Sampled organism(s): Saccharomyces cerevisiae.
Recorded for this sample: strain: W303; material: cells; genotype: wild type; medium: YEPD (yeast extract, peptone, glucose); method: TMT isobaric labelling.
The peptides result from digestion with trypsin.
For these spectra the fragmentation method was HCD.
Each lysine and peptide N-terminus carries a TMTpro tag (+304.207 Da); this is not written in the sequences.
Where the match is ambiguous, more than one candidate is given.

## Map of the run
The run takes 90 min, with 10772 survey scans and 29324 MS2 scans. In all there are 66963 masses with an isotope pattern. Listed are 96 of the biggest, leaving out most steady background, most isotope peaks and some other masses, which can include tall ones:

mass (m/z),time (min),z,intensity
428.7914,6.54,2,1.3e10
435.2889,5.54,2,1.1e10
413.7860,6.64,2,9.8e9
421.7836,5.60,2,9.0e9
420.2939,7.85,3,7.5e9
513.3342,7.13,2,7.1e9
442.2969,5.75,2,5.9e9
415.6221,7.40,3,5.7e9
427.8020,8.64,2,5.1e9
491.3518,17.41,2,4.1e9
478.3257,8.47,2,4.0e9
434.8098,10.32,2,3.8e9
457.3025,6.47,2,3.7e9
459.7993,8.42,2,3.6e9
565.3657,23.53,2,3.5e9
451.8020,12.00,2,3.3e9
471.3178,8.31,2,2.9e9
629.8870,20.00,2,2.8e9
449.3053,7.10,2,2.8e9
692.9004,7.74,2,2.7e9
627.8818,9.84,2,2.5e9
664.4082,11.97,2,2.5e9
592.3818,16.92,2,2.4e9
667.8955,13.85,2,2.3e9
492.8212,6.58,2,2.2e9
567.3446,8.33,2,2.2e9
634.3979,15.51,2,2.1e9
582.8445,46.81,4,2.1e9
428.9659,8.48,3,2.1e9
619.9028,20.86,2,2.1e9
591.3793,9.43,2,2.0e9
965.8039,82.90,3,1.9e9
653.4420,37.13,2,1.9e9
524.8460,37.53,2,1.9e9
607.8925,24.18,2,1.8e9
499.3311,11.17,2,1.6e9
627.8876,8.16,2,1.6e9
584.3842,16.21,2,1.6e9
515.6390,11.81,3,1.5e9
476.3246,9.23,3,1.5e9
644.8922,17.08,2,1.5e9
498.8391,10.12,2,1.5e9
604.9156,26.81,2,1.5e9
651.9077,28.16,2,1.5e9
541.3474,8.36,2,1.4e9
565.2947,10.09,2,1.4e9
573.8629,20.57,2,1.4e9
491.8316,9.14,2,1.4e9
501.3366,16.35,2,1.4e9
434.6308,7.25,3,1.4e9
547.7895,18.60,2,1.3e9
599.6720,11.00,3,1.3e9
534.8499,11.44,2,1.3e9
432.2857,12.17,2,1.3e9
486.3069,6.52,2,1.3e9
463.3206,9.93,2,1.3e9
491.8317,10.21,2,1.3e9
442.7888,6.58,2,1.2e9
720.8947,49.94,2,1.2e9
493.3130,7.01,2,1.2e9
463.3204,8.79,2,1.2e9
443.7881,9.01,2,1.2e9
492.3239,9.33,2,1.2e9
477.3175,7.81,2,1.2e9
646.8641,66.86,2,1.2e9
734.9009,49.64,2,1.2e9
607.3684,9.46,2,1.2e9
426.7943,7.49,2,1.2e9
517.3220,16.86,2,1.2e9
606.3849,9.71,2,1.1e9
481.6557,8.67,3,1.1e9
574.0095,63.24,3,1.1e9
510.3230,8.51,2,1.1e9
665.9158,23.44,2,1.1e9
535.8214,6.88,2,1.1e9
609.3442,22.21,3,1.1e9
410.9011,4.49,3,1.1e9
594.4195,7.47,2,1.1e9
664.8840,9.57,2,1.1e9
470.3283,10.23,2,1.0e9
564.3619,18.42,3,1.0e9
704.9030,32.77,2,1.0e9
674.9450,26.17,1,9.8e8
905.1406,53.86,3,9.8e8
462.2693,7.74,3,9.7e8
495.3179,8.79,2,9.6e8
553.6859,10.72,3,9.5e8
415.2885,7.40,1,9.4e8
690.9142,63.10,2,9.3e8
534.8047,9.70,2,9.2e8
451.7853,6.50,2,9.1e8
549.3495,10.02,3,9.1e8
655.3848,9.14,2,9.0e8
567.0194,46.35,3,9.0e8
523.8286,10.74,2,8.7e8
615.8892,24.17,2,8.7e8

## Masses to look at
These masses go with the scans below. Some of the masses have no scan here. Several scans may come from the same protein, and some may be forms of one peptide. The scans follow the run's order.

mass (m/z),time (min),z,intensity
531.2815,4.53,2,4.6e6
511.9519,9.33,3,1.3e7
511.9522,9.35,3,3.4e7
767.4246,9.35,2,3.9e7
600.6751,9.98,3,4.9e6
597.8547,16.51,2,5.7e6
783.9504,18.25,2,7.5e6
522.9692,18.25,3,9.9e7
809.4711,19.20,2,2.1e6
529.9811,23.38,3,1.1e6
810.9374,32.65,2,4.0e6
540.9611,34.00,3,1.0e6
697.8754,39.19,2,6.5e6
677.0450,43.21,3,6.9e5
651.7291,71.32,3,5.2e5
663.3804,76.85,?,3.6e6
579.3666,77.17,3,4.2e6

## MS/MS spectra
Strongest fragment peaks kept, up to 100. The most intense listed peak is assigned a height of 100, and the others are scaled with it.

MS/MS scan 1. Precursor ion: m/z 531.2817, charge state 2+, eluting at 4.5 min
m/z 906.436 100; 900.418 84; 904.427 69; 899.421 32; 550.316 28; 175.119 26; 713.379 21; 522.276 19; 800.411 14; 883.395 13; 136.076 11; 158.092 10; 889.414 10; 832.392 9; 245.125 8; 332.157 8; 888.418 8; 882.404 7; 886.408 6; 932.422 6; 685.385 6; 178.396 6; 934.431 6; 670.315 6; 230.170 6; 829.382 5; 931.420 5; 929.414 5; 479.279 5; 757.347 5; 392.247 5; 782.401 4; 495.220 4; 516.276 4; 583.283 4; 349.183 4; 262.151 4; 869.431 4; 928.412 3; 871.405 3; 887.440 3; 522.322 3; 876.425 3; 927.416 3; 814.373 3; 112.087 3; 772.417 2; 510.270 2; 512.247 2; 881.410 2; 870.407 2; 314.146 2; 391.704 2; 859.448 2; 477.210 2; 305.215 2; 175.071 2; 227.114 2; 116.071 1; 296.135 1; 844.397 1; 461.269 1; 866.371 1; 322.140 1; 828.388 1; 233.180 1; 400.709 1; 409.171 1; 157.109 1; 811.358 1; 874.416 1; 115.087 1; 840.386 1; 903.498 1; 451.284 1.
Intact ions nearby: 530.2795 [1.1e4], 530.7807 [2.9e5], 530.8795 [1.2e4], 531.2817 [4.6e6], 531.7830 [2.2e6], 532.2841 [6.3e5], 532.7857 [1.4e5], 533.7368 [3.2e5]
Proposed sequence: SSAYSSR
Confidence in the match: 98%
Source protein: Large ribosomal subunit protein uL18 (RPL5, P26321)
Labelled peaks:
- imm(R-17), 112.087
- imm(Y), 136.076
- y1-18, 157.109
- y1-17, 158.092
- y1, 175.119
- y2-17, 245.125
- y2, 262.151
- cleaved tag, 305.215
- int. SAY, 322.140
- y3-17, 332.157
- y3, 349.183
- b1, 392.247
- int. SAYS, 409.171
- a2, 451.284
- b2-18, 461.269
- b2, 479.279
- y4-17, 495.220
- y4, 512.247
- parent-18^2, 522.276
- a3, 522.322
- b3, 550.316
- y5, 583.283
- y6, 670.315
- a4, 685.385
- b4, 713.379
- a5, 772.417
- b5-18, 782.401
- b5, 800.411
- a6, 859.448
- b6-18, 869.431
- b6, 887.440

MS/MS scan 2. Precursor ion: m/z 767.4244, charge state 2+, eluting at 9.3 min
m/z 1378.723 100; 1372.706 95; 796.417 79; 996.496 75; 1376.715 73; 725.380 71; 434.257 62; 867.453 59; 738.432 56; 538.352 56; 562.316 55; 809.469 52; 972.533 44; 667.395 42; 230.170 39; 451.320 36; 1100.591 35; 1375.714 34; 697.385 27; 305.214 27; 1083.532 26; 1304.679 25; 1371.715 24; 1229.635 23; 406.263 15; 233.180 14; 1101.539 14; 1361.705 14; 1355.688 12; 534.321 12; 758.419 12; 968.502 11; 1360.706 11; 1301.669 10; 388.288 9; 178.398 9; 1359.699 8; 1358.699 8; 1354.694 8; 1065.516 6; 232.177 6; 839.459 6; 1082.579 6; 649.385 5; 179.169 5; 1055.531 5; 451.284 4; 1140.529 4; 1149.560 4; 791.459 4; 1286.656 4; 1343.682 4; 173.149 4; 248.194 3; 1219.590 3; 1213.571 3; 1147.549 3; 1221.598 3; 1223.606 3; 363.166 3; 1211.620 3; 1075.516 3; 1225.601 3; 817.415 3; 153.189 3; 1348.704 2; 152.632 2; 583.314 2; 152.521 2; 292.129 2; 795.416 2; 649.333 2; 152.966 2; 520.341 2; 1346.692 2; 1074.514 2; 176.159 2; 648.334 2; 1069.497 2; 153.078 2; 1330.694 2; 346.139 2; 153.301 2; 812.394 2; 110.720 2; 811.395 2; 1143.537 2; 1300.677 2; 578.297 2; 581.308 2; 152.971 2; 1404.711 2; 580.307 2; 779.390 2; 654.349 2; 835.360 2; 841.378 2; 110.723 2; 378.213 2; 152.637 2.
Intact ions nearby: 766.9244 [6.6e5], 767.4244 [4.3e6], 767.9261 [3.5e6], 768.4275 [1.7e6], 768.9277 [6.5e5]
Proposed sequence: EQYAAESK
Confidence in the match: 99%
Source protein: Large ribosomal subunit protein uL18 (RPL5, P26321)
Labelled peaks:
- int. QY, 292.129
- cleaved tag, 305.214
- int. QYA, 363.166
- a1, 406.263
- b1, 434.257
- y1, 451.320
- y2-18, 520.341
- a2, 534.321
- y2, 538.352
- b2, 562.316
- y3-18, 649.385
- y3, 667.395
- a3, 697.385
- b3, 725.380
- y4, 738.432
- parent-18^2, 758.419
- b4-17, 779.390
- y5-18, 791.459
- b4, 796.417
- y5, 809.469
- a5, 839.459
- b5, 867.453
- a6, 968.502
- y6, 972.533
- b6, 996.496
- a7, 1055.531
- b7-18, 1065.516
- y7-18, 1082.579
- b7, 1083.532
- y7, 1100.591

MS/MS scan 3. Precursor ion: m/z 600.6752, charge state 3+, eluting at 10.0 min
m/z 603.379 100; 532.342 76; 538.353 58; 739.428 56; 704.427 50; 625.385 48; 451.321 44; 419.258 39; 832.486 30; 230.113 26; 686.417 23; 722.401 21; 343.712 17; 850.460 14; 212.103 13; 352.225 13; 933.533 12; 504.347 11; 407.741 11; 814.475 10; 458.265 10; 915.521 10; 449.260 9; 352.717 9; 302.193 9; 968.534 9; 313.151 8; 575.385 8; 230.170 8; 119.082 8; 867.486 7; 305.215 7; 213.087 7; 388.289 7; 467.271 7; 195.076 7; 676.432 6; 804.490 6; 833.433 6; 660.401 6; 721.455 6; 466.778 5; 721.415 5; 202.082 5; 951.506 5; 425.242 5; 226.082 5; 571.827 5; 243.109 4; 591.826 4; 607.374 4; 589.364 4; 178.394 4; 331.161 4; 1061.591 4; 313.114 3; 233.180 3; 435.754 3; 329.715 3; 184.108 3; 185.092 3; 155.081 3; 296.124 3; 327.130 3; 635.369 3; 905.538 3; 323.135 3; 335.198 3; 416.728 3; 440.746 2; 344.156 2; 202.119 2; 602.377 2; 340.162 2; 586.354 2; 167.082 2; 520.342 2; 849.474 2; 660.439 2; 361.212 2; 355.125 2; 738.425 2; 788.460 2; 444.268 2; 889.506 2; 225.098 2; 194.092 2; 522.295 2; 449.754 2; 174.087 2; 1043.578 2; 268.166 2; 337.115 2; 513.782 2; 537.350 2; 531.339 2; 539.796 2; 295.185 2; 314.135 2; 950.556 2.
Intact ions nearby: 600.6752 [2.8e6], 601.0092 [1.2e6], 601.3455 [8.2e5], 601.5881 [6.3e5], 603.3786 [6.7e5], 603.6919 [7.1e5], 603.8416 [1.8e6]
Proposed sequence: NLATQTQNSSK
Confidence in the match: 99%
Source protein: Pre-mRNA-splicing factor SYF2 (SYF2, P53277)
Labelled peaks:
- int. NS-28, 174.087
- int. NS, 202.082
- int. TQ-28, 202.119
- int. TQ-18, 212.103
- int. TQ, 230.113
- int. QN, 243.109
- cleaved tag, 305.215
- int. TQT-18, 313.151
- int. TQT, 331.161
- int. TQN, 344.156
- y4-18^2, 361.212
- b1, 419.258
- y5-18^2, 425.242
- y1, 451.321
- a2, 504.347
- y2-18, 520.342
- b2, 532.342
- y2, 538.353
- y7-18^2, 539.796
- a3, 575.385
- b3-17, 586.354
- b3, 603.379
- y3-18, 607.374
- y3, 625.385
- a4, 676.432
- b4-18, 686.417
- b4, 704.427
- y4-18, 721.415
- y4-17, 722.401
- y4, 739.428
- a5, 804.490
- b5-18, 814.475
- b5, 832.486
- y5-18, 849.474
- y5-17, 850.460
- y5, 867.486
- a6, 905.538
- b6-18, 915.521
- b6, 933.533
- y6-17, 951.506
- y6, 968.534
- b7-18, 1043.578
- b7, 1061.591

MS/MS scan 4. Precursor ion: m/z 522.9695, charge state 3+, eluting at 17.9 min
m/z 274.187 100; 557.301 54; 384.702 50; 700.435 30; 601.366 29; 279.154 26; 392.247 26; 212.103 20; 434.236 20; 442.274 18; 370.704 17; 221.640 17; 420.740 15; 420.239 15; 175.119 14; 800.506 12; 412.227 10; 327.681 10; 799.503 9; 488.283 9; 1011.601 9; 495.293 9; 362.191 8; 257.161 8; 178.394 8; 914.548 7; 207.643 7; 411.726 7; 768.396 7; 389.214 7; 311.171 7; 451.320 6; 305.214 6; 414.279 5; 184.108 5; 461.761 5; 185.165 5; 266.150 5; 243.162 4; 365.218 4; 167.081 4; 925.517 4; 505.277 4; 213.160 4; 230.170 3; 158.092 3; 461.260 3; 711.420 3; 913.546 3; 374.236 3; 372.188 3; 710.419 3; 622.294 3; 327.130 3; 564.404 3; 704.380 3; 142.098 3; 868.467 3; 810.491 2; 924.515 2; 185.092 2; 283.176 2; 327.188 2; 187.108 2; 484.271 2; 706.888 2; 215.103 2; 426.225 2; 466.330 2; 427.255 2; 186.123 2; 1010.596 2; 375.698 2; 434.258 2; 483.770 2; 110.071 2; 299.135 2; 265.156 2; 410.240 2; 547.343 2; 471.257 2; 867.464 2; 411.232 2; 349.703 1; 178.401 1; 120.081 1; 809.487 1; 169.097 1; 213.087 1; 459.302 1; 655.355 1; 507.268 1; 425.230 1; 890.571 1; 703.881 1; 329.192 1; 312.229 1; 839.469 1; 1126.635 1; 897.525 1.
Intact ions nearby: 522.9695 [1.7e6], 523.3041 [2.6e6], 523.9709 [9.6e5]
Proposed sequence: HDPNVVLVDVR
Confidence in the match: 99%
Source protein: Thiosulfate:glutathione sulfurtransferase (RDL1, Q12305)
Labelled peaks:
- imm(H), 110.071
- y1-17, 158.092
- y1, 175.119
- int. PN-28, 184.108
- int. DP-28, 185.092
- int. VL-28, 185.165
- int. VD-28, 187.108
- int. PN, 212.103
- int. DP, 213.087
- int. VL, 213.160
- int. VD, 215.103
- b1^2, 221.640
- y2-17, 257.161
- y2, 274.187
- b2^2, 279.154
- cleaved tag, 305.214
- int. PNV, 311.171
- int. VVL, 312.229
- int. DPN, 327.130
- b3^2, 327.681
- y3-17, 372.188
- b4-18^2, 375.698
- b4^2, 384.702
- y3, 389.214
- int. PNVV, 410.240
- a1, 414.279
- b5-18^2, 425.230
- int. VLVD, 427.255
- b5^2, 434.236
- b1, 442.274
- y4-17, 471.257
- b6^2, 483.770
- b6^2 iso1, 484.271
- y4, 488.283
- b2, 557.301
- y5, 601.366
- y6, 700.435
- b4, 768.396
- y7, 799.503
- a5, 839.469
- b5, 867.464
- y8, 913.546
- y9, 1010.596

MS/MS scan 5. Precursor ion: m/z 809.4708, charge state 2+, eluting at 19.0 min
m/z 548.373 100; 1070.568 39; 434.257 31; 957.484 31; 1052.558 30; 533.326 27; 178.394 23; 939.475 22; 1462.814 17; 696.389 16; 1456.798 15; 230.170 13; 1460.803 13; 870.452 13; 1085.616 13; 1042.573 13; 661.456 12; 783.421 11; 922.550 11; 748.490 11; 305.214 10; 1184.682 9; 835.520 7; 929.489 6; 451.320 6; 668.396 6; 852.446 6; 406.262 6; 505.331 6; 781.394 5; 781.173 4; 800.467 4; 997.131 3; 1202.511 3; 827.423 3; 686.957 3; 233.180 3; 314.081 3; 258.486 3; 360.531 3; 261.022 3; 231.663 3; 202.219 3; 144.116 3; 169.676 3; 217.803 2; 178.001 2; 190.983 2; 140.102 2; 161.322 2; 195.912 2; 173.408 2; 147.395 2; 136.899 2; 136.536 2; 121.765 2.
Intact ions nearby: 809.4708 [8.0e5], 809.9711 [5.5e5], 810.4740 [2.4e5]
Proposed sequence: EVYSSSLPK
Confidence in the match: 99%
Source protein: Large ribosomal subunit protein bL17m (MRPL8, P22353)
Labelled peaks:
- cleaved tag, 305.214
- a1, 406.262
- b1, 434.257
- y1, 451.320
- a2, 505.331
- b2, 533.326
- y2, 548.373
- y3, 661.456
- a3, 668.396
- b3, 696.389
- y4, 748.490
- b4, 783.421
- parent-18^2, 800.467
- y5, 835.520
- b5-18, 852.446
- b5, 870.452
- y6, 922.550
- a6, 929.489
- b6-18, 939.475
- b6, 957.484
- a7, 1042.573
- b7-18, 1052.558
- b7, 1070.568
- y7, 1085.616
- y8, 1184.682

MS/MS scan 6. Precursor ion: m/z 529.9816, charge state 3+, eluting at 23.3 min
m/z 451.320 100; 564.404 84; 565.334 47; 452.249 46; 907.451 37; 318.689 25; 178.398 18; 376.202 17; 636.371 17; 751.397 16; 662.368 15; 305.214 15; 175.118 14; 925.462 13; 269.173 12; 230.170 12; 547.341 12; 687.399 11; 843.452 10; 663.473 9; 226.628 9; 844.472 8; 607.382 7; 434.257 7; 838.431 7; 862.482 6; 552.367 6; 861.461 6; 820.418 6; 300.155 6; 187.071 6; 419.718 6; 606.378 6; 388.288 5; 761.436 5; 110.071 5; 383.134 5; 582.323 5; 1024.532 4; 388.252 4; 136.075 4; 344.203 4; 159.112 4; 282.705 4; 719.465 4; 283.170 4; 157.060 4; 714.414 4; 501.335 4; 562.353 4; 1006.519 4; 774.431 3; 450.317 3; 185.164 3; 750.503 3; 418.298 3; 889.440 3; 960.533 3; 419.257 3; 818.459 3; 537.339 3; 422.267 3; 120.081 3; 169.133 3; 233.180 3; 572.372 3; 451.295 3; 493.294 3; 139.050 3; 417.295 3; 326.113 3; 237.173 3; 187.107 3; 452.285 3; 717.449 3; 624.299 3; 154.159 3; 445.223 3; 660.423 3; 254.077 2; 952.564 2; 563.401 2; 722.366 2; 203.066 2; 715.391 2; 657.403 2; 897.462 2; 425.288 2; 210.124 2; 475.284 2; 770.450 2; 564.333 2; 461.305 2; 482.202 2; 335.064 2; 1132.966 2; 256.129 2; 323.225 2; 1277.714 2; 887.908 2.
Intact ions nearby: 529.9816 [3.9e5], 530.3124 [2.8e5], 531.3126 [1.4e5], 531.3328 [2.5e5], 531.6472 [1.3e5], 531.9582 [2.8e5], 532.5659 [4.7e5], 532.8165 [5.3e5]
Proposed sequence: M(ox)IADSSVLK
Confidence in the match: 99%
Source protein: Pheromone-regulated membrane protein 4 (PRM4, Q12498)
Labelled peaks:
- int. SV-28, 159.112
- int. AD, 187.071
- int. SV, 187.107
- int. DS, 203.066
- y2^2, 282.705
- int. IAD, 300.155
- cleaved tag, 305.214
- y1, 451.320
- b1, 452.249
- b2-64, 501.335
- a2, 537.339
- y2, 564.404
- b2, 565.334
- b3-64, 572.372
- b3, 636.371
- y3, 663.473
- b4-64, 687.399
- y4, 750.503
- b4, 751.397
- b5-64, 774.431
- b5-18, 820.418
- b5, 838.431
- b6-64, 861.461
- a6, 897.462
- b6-18, 907.451
- b6, 925.462
- y6, 952.564
- b7-64, 960.533
- b7-18, 1006.519
- b7, 1024.532

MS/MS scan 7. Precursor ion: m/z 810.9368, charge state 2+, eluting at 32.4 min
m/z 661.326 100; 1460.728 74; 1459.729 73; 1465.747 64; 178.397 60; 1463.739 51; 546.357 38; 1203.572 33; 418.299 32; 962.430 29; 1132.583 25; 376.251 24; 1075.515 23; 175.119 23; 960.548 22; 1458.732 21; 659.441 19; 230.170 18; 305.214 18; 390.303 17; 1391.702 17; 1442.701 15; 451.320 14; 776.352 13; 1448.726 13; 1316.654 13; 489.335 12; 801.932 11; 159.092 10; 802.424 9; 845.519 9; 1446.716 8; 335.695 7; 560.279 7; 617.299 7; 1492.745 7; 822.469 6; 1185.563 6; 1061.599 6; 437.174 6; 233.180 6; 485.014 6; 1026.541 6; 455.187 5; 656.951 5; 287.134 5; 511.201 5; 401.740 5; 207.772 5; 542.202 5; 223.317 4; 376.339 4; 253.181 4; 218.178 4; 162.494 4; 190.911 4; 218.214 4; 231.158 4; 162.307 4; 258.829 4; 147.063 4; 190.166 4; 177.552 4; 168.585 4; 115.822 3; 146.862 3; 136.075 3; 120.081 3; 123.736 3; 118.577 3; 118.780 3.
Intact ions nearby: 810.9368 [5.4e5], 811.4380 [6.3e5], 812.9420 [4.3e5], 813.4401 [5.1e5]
Proposed sequence: LQIWDTAGQER
Confidence in the match: 65%
Close rivals: LQLWDTAGQER, probability 30%
These differ only by I and L, which have the same mass.
Source protein: GTP-binding protein YPT1 (YPT1, P01123) (or a close relative)
Labelled peaks, taking the likeliest candidate:
- imm(W), 159.092
- y1, 175.119
- y2-17, 287.134
- cleaved tag, 305.214
- a1, 390.303
- b1, 418.299
- b2, 546.357
- y5, 560.279
- b3, 659.441
- y6, 661.326
- y7, 776.352
- parent-18^2, 801.932
- parent-17^2, 802.424
- b4, 845.519
- b5, 960.548
- y8, 962.430
- b6, 1061.599
- y9, 1075.515
- y10-18, 1185.563
- y10, 1203.572

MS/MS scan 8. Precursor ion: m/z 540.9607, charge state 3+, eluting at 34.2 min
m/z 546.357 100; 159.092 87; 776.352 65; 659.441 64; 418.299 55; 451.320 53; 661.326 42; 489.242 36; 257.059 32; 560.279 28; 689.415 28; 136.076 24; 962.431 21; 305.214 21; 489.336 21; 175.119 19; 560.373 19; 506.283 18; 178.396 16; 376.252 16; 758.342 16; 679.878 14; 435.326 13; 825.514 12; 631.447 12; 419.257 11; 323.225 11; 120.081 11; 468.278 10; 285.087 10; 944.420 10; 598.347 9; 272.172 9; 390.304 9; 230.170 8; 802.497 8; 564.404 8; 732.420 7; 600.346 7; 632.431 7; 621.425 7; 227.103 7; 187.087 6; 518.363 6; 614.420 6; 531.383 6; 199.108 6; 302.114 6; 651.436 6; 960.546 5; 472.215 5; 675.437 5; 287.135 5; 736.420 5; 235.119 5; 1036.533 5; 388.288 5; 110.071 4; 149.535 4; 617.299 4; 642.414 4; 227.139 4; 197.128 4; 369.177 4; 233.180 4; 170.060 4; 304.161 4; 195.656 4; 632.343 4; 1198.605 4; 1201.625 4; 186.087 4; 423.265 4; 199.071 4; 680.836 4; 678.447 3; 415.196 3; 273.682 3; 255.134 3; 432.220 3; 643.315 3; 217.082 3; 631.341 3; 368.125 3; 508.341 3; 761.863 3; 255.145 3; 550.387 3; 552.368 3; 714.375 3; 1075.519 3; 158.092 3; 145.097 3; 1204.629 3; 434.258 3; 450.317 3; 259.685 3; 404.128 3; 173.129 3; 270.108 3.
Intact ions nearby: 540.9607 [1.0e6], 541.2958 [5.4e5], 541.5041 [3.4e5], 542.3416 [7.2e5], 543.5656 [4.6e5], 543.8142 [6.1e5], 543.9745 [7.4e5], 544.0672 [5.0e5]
Proposed sequence: LQIWDTAGQER
Confidence in the match: 65%
Close rivals: LQLWDTAGQER, probability 30%
These differ only by I and L, which have the same mass.
Source protein: GTP-binding protein YPT1 (YPT1, P01123) (or a close relative)
Labelled peaks, taking the likeliest candidate:
- y1-17, 158.092
- imm(W), 159.092
- y1, 175.119
- int. GQ, 186.087
- int. DT-18, 199.071
- int. DT, 217.082
- y2-17, 287.135
- int. WD, 302.114
- y2, 304.161
- cleaved tag, 305.214
- a1, 390.304
- y3-17, 415.196
- b1, 418.299
- y3, 432.220
- y4-17, 472.215
- y4, 489.242
- a2, 518.363
- b2, 546.357
- y5, 560.279
- a3, 631.447
- b3-17, 642.414
- y6-18, 643.315
- b3, 659.441
- y6, 661.326
- y7-18, 758.342
- y7, 776.352
- y8-18, 944.420
- b5, 960.546
- y8, 962.431
- y9, 1075.519

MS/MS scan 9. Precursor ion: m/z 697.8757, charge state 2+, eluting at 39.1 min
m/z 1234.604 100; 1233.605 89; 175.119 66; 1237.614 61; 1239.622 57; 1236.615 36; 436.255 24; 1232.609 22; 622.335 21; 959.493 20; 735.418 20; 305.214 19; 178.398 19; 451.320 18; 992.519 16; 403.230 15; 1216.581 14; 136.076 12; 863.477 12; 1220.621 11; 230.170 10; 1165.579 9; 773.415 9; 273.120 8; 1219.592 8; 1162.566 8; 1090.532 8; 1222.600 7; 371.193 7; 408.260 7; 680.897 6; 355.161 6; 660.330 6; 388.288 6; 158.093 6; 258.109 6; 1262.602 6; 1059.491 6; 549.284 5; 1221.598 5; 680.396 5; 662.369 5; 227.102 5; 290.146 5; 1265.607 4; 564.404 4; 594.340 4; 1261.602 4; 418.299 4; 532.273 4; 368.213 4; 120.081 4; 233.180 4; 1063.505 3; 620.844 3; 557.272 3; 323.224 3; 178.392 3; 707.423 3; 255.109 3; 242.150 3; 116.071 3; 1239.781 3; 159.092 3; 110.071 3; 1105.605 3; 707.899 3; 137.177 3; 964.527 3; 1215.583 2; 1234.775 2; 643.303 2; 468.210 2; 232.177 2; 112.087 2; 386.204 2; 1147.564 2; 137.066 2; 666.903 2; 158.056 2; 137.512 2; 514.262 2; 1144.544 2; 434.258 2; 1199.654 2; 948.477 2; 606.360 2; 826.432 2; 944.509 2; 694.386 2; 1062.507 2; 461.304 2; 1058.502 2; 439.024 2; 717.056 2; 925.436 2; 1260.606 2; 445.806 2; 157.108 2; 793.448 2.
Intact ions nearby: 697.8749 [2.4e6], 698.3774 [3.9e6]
Proposed sequence: MWLQEIDR
Confidence in the match: 99%
Source protein: GTP-binding protein YPT1 (YPT1, P01123)
Labelled peaks:
- imm(R-17), 112.087
- y1-18, 157.108
- y1-17, 158.093
- imm(W), 159.092
- y1, 175.119
- y2-17, 273.120
- y2, 290.146
- cleaved tag, 305.214
- int. LQE, 371.193
- y3-17, 386.204
- y3, 403.230
- a1, 408.260
- b1, 436.255
- y4-18, 514.262
- y4, 532.273
- int. WLQE, 557.272
- a2, 594.340
- b2, 622.335
- y5-17, 643.303
- y5, 660.330
- a3, 707.423
- b3, 735.418
- y6, 773.415
- b4, 863.477
- y7, 959.493
- a5, 964.527
- b5, 992.519
- b6, 1105.605
- b7, 1220.621

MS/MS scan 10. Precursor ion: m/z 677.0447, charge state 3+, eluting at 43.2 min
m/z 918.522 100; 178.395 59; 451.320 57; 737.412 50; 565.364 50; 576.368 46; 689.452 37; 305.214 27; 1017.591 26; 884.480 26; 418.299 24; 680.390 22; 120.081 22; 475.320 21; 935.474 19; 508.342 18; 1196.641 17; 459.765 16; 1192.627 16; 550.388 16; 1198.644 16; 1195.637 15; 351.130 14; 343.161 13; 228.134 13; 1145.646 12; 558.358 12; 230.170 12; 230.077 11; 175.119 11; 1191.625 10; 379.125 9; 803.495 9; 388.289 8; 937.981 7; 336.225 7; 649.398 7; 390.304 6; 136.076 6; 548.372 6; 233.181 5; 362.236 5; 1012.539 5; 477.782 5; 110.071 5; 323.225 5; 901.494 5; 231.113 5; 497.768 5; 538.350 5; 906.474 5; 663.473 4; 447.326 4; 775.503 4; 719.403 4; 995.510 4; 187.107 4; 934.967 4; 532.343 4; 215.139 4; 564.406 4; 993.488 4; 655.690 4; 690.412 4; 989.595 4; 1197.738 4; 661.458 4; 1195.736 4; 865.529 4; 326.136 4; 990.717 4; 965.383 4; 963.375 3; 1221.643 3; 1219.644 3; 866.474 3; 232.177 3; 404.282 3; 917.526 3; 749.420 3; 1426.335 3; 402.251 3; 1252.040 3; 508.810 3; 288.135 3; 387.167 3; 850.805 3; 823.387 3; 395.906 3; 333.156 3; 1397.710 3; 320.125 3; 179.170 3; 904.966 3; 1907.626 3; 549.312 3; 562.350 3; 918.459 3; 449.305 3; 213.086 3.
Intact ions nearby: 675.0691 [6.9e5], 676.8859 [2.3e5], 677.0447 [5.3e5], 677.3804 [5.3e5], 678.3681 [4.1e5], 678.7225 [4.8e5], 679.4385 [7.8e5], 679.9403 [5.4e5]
Proposed sequence: GLTLNDVQFGDGGK
Confidence in the match: 99%
Source protein: Enhancer of mRNA-decapping protein 3 (EDC3, P39998)
Labelled peaks:
- imm(F), 120.081
- int. LT, 215.139
- int. LN, 228.134
- int. ND, 230.077
- cleaved tag, 305.214
- int. FGD, 320.125
- int. QFG, 333.156
- int. LND, 343.161
- b1, 362.236
- a2, 447.326
- y1, 451.320
- b2, 475.320
- y7-18^2, 497.768
- y2, 508.342
- a3, 548.372
- b3-18, 558.358
- y3, 565.364
- b3, 576.368
- a4, 661.458
- y4, 680.390
- b4, 689.452
- y5-18, 719.403
- y5, 737.412
- a5, 775.503
- b5, 803.495
- y6-18, 866.474
- y6, 884.480
- b6-17, 901.494
- b6, 918.522
- a7, 989.595
- y7-17, 995.510
- y7, 1012.539
- b7, 1017.591
- b8, 1145.646

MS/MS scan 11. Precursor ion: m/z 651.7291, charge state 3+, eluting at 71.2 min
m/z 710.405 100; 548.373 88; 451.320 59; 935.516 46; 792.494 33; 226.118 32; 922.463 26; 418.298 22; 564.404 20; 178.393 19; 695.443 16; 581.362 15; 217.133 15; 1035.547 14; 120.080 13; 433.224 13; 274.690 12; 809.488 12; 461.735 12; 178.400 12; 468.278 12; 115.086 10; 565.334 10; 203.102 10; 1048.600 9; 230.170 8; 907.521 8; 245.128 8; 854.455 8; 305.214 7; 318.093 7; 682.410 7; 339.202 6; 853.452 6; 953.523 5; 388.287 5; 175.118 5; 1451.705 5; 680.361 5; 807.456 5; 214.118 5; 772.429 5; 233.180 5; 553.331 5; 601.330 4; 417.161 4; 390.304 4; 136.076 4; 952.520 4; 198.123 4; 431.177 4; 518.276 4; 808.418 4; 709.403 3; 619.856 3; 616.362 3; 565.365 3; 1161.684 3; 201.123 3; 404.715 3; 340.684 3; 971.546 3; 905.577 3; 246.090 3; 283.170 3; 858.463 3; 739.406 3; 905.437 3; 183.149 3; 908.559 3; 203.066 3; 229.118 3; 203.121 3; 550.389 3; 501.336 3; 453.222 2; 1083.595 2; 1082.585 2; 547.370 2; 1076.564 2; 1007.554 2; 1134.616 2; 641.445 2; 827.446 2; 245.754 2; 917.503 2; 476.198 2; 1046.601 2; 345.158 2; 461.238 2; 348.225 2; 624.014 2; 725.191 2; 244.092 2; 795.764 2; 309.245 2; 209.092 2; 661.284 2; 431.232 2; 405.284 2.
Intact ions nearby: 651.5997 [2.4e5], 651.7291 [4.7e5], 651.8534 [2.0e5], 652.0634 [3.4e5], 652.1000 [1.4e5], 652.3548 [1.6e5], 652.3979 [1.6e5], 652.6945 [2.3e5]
Proposed sequence: YLEPQILPFPK
Confidence in the match: 99%
Source protein: Uncharacterized protein YLR149C (YLR149C, Q99296)
Labelled peaks:
- imm(F), 120.080
- imm(Y), 136.076
- int. PQ-28, 198.123
- int. PF-28, 217.133
- int. PQ, 226.118
- int. PF, 245.128
- y2^2, 274.690
- cleaved tag, 305.214
- int. PQI, 339.202
- y3^2, 348.225
- y1, 451.320
- b1, 468.278
- y2, 548.373
- b2, 581.362
- a3, 682.410
- y3, 695.443
- b3, 710.405
- y4, 792.494
- b4, 807.456
- y5, 905.577
- a5, 907.521
- b5-18, 917.503
- b5, 935.516
- b6, 1048.600
- b7, 1161.684

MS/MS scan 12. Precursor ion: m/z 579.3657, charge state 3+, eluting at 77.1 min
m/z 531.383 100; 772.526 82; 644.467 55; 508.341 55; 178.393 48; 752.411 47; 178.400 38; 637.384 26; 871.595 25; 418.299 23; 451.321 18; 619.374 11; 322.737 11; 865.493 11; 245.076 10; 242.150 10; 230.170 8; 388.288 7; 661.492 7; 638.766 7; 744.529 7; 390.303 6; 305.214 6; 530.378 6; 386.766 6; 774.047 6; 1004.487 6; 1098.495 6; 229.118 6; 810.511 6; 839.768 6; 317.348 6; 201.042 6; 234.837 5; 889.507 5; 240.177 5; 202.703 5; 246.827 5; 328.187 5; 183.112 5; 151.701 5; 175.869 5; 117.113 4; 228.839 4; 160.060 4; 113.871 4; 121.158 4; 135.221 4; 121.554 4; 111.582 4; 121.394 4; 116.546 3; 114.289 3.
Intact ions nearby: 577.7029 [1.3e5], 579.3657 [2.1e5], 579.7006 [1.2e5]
Proposed sequence: LLLQVLDEGK
Confidence in the match: 99%
Source protein: Heat shock protein 78, mitochondrial (HSP78, P33416)
Labelled peaks:
- int. LD, 229.118
- int. LQ, 242.150
- int. DE, 245.076
- cleaved tag, 305.214
- int. VLD, 328.187
- a1, 390.303
- b1, 418.299
- y1, 451.321
- y2, 508.341
- b2, 531.383
- y3-18, 619.374
- y3, 637.384
- b3, 644.467
- a4, 744.529
- y4, 752.411
- b4, 772.526
- y5, 865.493
- b5, 871.595

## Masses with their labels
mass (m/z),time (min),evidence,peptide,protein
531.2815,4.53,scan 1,SSAYSSR,RPL5
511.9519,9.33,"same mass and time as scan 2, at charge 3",EQYAAESK,RPL5
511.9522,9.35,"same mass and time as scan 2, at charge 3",EQYAAESK,RPL5
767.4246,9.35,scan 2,EQYAAESK,RPL5
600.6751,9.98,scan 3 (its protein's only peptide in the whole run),NLATQTQNSSK,SYF2 (rests on one peptide)
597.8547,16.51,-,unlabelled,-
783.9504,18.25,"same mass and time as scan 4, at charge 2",HDPNVVLVDVR,RDL1
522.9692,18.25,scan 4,HDPNVVLVDVR,RDL1
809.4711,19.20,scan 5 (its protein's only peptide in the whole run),EVYSSSLPK,MRPL8 (rests on one peptide)
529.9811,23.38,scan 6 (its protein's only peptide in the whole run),M(ox)IADSSVLK,PRM4 (rests on one peptide)
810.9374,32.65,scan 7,LQIWDTAGQER (I or L uncertain),YPT1 (or a close relative)
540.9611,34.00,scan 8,LQIWDTAGQER (I or L uncertain),YPT1 (or a close relative)
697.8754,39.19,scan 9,MWLQEIDR,YPT1
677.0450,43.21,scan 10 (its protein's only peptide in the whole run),GLTLNDVQFGDGGK,EDC3 (rests on one peptide)
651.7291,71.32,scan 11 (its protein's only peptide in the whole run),YLEPQILPFPK,YLR149C (rests on one peptide)
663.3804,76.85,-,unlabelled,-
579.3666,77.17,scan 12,LLLQVLDEGK,HSP78

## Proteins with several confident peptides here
- Scans 1 and 2: 2 peptides of Large ribosomal subunit protein uL18 (RPL5, P26321). These scans cover residues 9-15 and 263-270 of its 297 residues.
- Scans 7, 8 and 9: 2 peptides of GTP-binding protein YPT1 (YPT1, P01123). These scans cover residues 59-69 and 101-108 of its 206 residues. 1 of the peptides could also come from a close relative.